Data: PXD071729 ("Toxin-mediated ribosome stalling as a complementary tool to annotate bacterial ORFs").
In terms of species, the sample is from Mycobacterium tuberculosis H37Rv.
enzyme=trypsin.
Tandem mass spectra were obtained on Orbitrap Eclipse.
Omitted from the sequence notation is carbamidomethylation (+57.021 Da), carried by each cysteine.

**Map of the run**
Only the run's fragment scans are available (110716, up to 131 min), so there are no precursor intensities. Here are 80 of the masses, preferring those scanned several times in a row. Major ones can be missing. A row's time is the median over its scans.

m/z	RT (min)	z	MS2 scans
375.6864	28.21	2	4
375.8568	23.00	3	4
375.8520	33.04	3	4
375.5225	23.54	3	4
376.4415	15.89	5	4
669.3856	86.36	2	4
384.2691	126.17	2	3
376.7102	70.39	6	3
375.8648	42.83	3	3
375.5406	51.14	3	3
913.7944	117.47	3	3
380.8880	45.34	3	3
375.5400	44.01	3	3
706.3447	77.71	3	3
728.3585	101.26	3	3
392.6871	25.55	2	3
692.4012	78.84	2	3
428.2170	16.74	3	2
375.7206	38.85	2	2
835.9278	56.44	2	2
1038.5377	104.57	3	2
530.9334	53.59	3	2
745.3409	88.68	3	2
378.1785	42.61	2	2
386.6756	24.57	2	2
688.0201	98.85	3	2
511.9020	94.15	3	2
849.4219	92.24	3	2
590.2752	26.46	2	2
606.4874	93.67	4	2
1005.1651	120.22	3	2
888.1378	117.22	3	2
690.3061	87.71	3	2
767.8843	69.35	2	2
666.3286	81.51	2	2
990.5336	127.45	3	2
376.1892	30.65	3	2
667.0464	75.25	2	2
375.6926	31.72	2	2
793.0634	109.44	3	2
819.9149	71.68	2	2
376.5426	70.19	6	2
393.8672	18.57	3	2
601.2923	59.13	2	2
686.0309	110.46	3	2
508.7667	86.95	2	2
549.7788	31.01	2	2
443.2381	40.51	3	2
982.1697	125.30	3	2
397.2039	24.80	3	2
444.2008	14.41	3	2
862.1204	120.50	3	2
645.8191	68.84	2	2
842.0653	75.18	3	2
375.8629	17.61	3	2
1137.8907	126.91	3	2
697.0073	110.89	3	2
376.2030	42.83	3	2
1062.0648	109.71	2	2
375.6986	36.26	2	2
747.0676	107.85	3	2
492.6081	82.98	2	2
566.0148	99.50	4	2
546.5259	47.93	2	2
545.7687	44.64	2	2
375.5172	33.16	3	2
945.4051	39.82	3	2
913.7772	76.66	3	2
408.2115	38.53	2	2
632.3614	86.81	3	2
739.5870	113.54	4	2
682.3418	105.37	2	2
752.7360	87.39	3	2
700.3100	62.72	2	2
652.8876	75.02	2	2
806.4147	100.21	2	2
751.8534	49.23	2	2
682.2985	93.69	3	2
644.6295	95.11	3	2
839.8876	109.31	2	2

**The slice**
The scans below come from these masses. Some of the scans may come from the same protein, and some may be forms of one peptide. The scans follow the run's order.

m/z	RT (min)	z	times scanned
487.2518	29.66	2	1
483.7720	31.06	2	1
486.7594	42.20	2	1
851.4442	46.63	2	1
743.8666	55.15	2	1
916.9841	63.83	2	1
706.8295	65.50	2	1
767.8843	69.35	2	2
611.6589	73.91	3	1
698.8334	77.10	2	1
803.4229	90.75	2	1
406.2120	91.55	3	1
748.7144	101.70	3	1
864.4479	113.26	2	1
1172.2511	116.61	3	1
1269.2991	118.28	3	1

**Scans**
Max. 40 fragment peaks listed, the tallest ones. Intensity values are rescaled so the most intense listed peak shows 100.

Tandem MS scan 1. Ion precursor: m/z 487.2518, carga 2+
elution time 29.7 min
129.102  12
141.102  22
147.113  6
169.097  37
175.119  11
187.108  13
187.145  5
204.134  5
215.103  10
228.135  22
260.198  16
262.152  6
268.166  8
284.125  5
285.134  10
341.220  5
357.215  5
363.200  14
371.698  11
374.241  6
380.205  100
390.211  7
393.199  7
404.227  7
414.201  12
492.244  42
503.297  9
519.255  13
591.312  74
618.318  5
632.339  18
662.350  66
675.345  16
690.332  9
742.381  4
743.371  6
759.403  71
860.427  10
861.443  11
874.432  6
Proposed peptide: VDPAVETSR (very strong)
Fragment matches: 141.102: int(PA-CO) | 169.097: int(PA) | 175.119: y1 | 187.108: a2 | 215.103: b2 | 262.152: y2 | 268.166: int(PAV) | 284.125: int(DPA) | 363.200: y3 | 380.205: y7++ | 492.244: y4 | 591.312: y5 | 662.350: y6 | 742.381: y7-NH3 | 759.403: y7 | 874.432: y8

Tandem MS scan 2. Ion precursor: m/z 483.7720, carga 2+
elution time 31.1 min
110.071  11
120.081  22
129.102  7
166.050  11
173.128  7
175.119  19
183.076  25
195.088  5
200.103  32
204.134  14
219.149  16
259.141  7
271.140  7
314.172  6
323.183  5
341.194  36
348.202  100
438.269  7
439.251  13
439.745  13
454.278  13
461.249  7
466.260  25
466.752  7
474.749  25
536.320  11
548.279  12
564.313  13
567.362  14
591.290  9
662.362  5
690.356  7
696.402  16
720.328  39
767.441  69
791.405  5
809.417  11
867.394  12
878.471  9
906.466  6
Proposed peptide: AQAELLHGK (very strong)
Fragment matches: 110.071: imm H | 129.102: y1-H2O | 183.076: b2-NH3 | 195.088: int(HG) | 200.103: b2 | 204.134: y2 | 271.140: b3 | 314.172: int(AEL) | 323.183: y3-H2O | 341.194: y3 | 439.251: y8-H2O++ | 439.745: y8-NH3++ | 454.278: y4 | 567.362: y5 | 696.402: y6 | 767.441: y7 | 878.471: y8-NH3
Probably co-isolated: RGETFVTR (2+), giving 175.119: y1 | 591.290: b5 | 690.356: b6 | 791.405: b7 | 809.417: y7

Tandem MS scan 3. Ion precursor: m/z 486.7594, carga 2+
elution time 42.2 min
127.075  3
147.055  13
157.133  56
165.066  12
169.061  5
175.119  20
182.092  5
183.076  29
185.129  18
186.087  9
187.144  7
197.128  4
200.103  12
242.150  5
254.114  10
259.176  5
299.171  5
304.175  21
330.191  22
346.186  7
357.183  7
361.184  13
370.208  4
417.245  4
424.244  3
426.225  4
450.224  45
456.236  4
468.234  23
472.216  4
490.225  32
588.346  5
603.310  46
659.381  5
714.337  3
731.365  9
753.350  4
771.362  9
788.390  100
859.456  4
Proposed peptide: ALGQIEADR (very strong)
Fragment matches: 157.133: a2 | 175.119: y1 | 185.129: b2 | 186.087: int(GQ) | 242.150: b3 | 299.171: int(LGQ) | 357.183: y6-H2O++ | 361.184: y3 | 370.208: b4 | 472.216: y4-H2O | 490.225: y4 | 603.310: y5 | 714.337: y6-NH3 | 731.365: y6 | 771.362: y7-NH3 | 788.390: y7

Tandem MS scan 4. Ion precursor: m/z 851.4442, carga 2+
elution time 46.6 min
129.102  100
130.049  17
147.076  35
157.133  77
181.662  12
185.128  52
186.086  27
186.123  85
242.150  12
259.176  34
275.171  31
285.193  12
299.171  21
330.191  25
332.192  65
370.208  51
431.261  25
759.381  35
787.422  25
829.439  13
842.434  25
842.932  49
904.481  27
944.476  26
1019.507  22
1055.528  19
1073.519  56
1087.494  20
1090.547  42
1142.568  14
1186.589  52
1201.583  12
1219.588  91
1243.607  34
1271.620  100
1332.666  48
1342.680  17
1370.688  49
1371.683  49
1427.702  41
Against scan 3, this peptide measures about 729.37 Da heavier. Shared peaks include scan 3's b2, b3 and b4. Moved by the same mass: that scan's y1 to 904.481 (y8 here), y3 to 1090.547 (y10 here), y4 to 1219.588 (y11 here), y5 to 1332.666 (y12 here).
Proposed peptide: ALGQIEADRTSEVGKQ (very strong)
Fragment matches: 130.049: y1-NH3 | 147.076: y1 | 157.133: a2 | 185.128: b2 | 186.086: int(GQ) | 186.123: int(GK) | 242.150: b3 | 275.171: y2 | 285.193: int(VGK) | 299.171: int(LGQ) | 332.192: y3 | 370.208: b4 | 431.261: y4 | 759.381: y14++ | 842.434: precursor-H2O++ | 842.932: precursor-NH3++ | 904.481: y8 | 1019.507: y9 | 1073.519: y10-NH3 | 1090.547: y10 | 1142.568: b11 | 1201.583: y11-H2O | 1219.588: y11 | 1271.620: b12 | 1332.666: y12 | 1370.688: b13 | 1371.683: b13 M+1 | 1427.702: b14

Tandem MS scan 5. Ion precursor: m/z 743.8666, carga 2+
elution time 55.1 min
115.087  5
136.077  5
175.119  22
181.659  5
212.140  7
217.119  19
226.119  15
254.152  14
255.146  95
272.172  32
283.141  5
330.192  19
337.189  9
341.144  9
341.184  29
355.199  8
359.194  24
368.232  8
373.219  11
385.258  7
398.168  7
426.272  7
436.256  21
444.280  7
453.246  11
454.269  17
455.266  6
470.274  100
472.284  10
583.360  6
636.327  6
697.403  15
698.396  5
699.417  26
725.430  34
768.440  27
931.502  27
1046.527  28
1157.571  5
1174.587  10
Proposed peptide: ASGPQDYANIPPTR (very strong)
Fragment matches: 136.077: imm Y | 175.119: y1 | 283.141: int(GPQ) | 341.144: int(PQD) | 373.219: y3 | 398.168: int(GPQD) | 453.246: y4-NH3 | 470.274: y4 | 583.360: y5 | 636.327: y11++ | 697.403: y6 | 768.440: y7 | 931.502: y8 | 1046.527: y9 | 1157.571: y10-NH3 | 1174.587: y10

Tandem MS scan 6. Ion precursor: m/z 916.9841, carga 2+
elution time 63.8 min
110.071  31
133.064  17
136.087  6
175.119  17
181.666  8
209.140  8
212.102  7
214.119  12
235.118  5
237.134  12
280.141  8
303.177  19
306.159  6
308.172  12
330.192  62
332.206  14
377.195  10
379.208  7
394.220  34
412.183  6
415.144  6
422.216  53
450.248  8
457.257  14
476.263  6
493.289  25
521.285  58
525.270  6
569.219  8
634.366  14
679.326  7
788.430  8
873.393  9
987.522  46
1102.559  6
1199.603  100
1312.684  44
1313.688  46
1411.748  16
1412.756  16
Proposed peptide: AAAAHVLPDAQLTAAEQR (very strong)
Fragment matches: 110.071: imm H | 175.119: y1 | 209.140: int(HV-CO) | 214.119: b3 | 237.134: int(HV) | 280.141: int(AAH) | 303.177: y2 | 308.172: int(AHV) | 379.208: int(AAHV) | 394.220: a5 | 412.183: int(PDAQ) | 422.216: b5 | 493.289: a6 | 521.285: b6 | 525.270: int(PDAQL) | 634.366: b7 | 788.430: y7 | 987.522: y9 | 1102.559: y10 | 1199.603: y11 | 1312.684: y12 | 1313.688: b14-NH3 | 1411.748: y13 | 1412.756: y13 M+1

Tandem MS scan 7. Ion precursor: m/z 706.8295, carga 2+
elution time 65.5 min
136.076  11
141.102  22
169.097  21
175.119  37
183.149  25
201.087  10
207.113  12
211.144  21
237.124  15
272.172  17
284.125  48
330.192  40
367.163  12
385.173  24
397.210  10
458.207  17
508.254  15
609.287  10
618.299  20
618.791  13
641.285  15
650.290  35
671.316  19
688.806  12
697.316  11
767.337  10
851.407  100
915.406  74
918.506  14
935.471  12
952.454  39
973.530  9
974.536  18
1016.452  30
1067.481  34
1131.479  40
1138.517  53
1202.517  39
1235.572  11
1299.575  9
Proposed peptide: LPADTPM[Oxidation]YGFER (very strong)
Fragment matches: 136.076: imm Y | 141.102: int(PA-CO) | 169.097: int(PA) | 175.119: y1 | 183.149: a2 | 211.144: b2 | 284.125: int(PAD) | 385.173: int(PADT) | 397.210: b4 | 458.207: y7++ | 508.254: y4 | 641.285: y11-H2O++ | 650.290: y11++ | 671.316: y5 | 851.407: y7-CH4SO | 915.406: y7 | 952.454: y8-CH4SO | 1016.452: y8 | 1067.481: y9-CH4SO | 1131.479: y9 | 1138.517: y10-CH4SO | 1202.517: y10 | 1235.572: y11-CH4SO | 1299.575: y11

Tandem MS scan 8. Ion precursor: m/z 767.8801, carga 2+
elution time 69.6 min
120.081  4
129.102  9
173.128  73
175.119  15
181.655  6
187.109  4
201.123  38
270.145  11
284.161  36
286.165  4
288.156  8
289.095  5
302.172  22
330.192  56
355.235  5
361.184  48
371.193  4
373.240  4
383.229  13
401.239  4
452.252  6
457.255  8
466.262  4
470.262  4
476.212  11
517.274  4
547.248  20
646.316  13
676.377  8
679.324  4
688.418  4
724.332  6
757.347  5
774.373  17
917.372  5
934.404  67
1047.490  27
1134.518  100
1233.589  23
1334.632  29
Proposed peptide: TVTVSICQVADGER (very strong)
Fragment matches: 173.128: a2 | 175.119: y1 | 187.109: int(VS) | 201.123: b2 | 270.145: int(TVS-H2O) | 284.161: b3-H2O | 288.156: int(TVS) | 289.095: int(CQ) | 302.172: b3 | 361.184: y3 | 383.229: b4-H2O | 401.239: b4 | 470.262: b5-H2O | 476.212: y4 | 547.248: y5 | 646.316: y6 | 757.347: y7-NH3 | 774.373: y7 | 917.372: y8-NH3 | 934.404: y8 | 1047.490: y9 | 1134.518: y10 | 1233.589: y11 | 1334.632: y12

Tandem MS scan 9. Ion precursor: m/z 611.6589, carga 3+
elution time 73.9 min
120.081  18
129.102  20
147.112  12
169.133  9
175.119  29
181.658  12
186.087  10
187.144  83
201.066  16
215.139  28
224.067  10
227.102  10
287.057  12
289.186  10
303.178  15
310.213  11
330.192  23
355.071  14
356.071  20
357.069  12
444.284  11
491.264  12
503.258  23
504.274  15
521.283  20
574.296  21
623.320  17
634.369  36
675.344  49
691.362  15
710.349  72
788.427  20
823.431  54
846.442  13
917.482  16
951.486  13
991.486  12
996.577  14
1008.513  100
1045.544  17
Same neutral mass as scan 6, in a different charge state, but 10 min later. Recurring here: that scan's b6, b7, y1, y2 and y7.
Proposed peptide: AAAAHVLPDAQLTAAEQR (very strong)
Fragment matches: 175.119: y1 | 303.178: y2 | 310.213: int(VLP) | 503.258: y4 | 521.283: b6 | 574.296: y5 | 634.369: b7 | 675.344: y6 | 788.427: y7 | 846.442: b9 | 917.482: b10 | 1045.544: b11
Probably co-isolated: TLGQISTEFAR (2+), giving 215.139: b2 | 623.320: y5 | 710.349: y6 | 823.431: y7 | 951.486: y8 | 1008.513: y9

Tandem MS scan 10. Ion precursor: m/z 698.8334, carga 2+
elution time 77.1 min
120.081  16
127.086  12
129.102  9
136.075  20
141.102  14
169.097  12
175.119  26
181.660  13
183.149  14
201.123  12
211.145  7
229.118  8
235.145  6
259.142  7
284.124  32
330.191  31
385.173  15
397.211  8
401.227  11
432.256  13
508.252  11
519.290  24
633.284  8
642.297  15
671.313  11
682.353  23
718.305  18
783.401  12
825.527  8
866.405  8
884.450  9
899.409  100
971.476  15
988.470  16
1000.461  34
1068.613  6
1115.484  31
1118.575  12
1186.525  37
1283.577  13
Compared with scan 7, the neutral mass is about 15.99 Da lighter. The peaks in common include scan 7's b2, b4, y1, y4 and y5. Shifted by that mass: scan 7's y7 to 899.409, y8 to 1000.461, y9 to 1115.484, y10 to 1186.525, y11 to 1283.577.
Proposed peptide: LPADTPMYGFER (very strong)
Fragment matches: 120.081: imm F | 136.075: imm Y | 141.102: int(PA-CO) | 169.097: int(PA) | 175.119: y1 | 183.149: a2 | 211.145: b2 | 284.124: int(PAD) | 385.173: int(PADT) | 397.211: b4 | 508.252: y4 | 633.284: y11-H2O++ | 642.297: y11++ | 671.313: y5 | 899.409: y7 | 1000.461: y8 | 1115.484: y9 | 1186.525: y10 | 1283.577: y11

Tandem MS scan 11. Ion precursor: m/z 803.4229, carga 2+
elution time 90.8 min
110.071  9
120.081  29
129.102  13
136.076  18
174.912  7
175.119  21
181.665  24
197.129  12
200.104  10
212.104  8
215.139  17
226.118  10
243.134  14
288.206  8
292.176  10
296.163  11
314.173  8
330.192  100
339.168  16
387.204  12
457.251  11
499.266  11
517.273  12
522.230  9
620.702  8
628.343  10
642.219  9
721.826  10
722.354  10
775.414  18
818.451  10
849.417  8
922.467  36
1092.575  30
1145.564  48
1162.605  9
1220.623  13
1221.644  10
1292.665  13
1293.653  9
Proposed peptide: ELAAQGITVSIDTMR selected as M+1 (very strong)
Fragment matches: 175.119: y1 | 215.139: a2 | 243.134: b2 | 296.163: b3-H2O | 314.173: b3 | 522.230: y4 | 722.354: y6 | 922.467: y8 | 1092.575: y10 | 1220.623: y11

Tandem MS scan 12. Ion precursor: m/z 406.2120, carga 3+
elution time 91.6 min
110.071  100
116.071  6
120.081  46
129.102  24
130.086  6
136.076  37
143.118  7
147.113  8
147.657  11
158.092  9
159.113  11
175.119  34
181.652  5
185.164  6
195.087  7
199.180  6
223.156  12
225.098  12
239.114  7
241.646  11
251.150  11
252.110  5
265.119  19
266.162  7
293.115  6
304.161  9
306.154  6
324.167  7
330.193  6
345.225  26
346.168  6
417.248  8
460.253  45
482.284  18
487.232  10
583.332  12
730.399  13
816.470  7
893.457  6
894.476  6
Proposed peptide: HSVYFTHGIR (very strong)
Fragment matches: 110.071: imm H | 120.081: imm F | 136.076: imm Y | 158.092: y1-NH3 | 175.119: y1 | 195.087: int(HG) | 225.098: b2 | 239.114: int(TH) | 241.646: y4++ | 306.154: b3-H2O | 324.167: b3 | 345.225: y3 | 482.284: y4 | 487.232: b4 | 583.332: y5 | 730.399: y6 | 893.457: y7

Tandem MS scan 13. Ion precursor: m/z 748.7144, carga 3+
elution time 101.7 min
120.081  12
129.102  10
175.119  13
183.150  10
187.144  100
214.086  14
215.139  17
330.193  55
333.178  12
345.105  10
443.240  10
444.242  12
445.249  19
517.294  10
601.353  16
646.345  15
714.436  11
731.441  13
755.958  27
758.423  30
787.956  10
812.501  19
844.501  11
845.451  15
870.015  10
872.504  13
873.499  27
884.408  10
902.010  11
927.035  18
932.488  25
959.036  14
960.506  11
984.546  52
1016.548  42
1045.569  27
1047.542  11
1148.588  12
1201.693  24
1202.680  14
Proposed peptide: AEGPITAEDVLTSSNIEALADK (strong)
Fragment matches: 129.102: y1-H2O | 333.178: y3 | 646.345: y6 | 884.408: b9 | 960.506: y9 | 1047.542: y10 | 1148.588: y11

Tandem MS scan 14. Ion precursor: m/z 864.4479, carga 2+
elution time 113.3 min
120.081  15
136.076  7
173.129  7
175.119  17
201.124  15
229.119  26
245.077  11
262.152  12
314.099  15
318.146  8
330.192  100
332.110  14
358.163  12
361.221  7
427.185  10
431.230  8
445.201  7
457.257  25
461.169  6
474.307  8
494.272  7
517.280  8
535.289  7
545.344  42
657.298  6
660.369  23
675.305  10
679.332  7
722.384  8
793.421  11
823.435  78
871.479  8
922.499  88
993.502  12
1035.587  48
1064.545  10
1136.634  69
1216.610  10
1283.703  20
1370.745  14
Proposed peptide: IDESFTLVYDALVSR (very strong)
Fragment matches: 120.081: imm F | 136.076: imm Y | 175.119: y1 | 201.124: a2 | 229.119: b2 | 245.077: int(DE) | 262.152: y2 | 314.099: int(DES-H2O) | 332.110: int(DES) | 358.163: b3 | 361.221: y3 | 427.185: b4-H2O | 445.201: b4 | 474.307: y4 | 545.344: y5 | 660.369: y6 | 675.305: b6-H2O | 823.435: y7 | 922.499: y8 | 1035.587: y9 | 1136.634: y10 | 1283.703: y11 | 1370.745: y12
Probably co-isolated: TVGETWGLPSPEEAAAAEAEVFATR (3+), giving 494.272: y4 | 722.384: y6 | 793.421: y7 | 993.502: y9 | 1064.545: y10

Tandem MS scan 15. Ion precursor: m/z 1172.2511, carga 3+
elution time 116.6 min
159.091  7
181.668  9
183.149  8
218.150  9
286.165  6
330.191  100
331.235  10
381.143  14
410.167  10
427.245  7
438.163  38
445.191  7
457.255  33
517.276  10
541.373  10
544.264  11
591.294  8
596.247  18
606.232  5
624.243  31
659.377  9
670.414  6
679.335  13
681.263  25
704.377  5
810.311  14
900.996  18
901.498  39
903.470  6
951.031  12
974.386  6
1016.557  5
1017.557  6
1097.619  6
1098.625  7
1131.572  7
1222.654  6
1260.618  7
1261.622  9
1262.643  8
Proposed peptide: [Gln->pyro-Glu]-QPDGGWGEYVSDLEVVPIGGEHIQAIDEPIIAK (strong)
Fragment matches: 159.091: imm W | 218.150: y2 | 331.235: y3 | 381.143: b4 | 410.167: a5 | 438.163: b5 | 445.191: int(SDLE) | 541.373: y5 | 596.247: a6 | 606.232: b6-H2O | 624.243: b6 | 670.414: y6 | 681.263: b7 | 810.311: b8 | 900.996: y17++ | 901.498: y17++ M+1 | 1097.619: y10 | 1098.625: y10 M+1

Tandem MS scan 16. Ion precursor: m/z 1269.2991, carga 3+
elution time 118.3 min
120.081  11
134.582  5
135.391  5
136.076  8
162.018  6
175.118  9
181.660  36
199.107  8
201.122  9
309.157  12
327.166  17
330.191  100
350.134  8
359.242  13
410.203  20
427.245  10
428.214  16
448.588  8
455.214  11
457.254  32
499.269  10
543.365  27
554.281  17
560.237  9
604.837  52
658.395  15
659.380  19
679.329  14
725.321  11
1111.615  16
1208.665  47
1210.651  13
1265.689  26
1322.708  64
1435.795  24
Proposed peptide: EVFSDFPDLEVCVYAAPTQTVIGGPPEQVDAILAR selected as M+2 (moderate); EVFSDFPDLEVCVYAAPTQ[Deamidated]TVIGGPPEQVDAILAR selected as M+1 (very weak)
Deamidation and a 13C precursor both add about 1 Da.
Fragment matches for the leading candidate: 120.081: imm F | 136.076: imm Y | 175.118: y1 | 199.107: int(PT) | 201.122: a2 | 309.157: int(GGPP) | 327.166: int(PTQ) | 350.134: int(FSD) | 359.242: y3 | 428.214: int(PTQT) | 455.214: int(PDLE) | 499.269: y9-NH3++ | 543.365: y5 | 554.281: int(PDLEV) | 560.237: b5-H2O | 604.837: y11++ | 658.395: y6 | 725.321: b6 | 1111.615: y10 | 1208.665: y11 | 1265.689: y12 | 1322.708: y13 | 1435.795: y14

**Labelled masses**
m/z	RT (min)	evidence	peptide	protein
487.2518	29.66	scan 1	VDPAVETSR	folP1
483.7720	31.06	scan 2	AQAELLHGK	pks13
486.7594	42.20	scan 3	ALGQIEADR	pks13
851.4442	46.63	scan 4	ALGQIEADRTSEVGKQ	pks13
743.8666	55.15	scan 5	ASGPQDYANIPPTR	pks13
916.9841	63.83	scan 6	AAAAHVLPDAQLTAAEQR	pks13
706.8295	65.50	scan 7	LPADTPM[Oxidation]YGFER	pks13
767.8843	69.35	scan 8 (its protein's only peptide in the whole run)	TVTVSICQVADGER	Rv0740 (rests on one peptide)
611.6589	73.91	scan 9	AAAAHVLPDAQLTAAEQR	pks13
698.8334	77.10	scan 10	LPADTPMYGFER	pks13
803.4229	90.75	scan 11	ELAAQGITVSIDTMR selected as M+1	folP1
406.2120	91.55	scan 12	HSVYFTHGIR	pks13
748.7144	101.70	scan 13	AEGPITAEDVLTSSNIEALADK	pks13
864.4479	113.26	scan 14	IDESFTLVYDALVSR	pks13
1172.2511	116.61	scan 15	[Gln->pyro-Glu]-QPDGGWGEYVSDLEVVPIGGEHIQAIDEPIIAK	pks13
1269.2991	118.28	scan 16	EVFSDFPDLEVCVYAAPTQTVIGGPPEQVDAILAR selected as M+2 (uncertain)	pks13

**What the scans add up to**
- Scans 1 and 11: 2 peptides of Dihydropteroate synthase (folP1, P9WND1). These scans cover residues 60-68 and 75-89 of its 280 residues.
- Scans 2, 3, 4, 5, 6, 7, 9, 10, 12, 13, 14, 15 and 16: 11 peptides of Polyketide synthase Pks13 (pks13, I6X8D2). These scans cover residues 857-891, 965-974, 1048-1061, 1112-1129, 1157-1171, 1330-1338, 1421-1442, 1491-1502, 1678-1710 and 1718-1733 of its 1733 residues.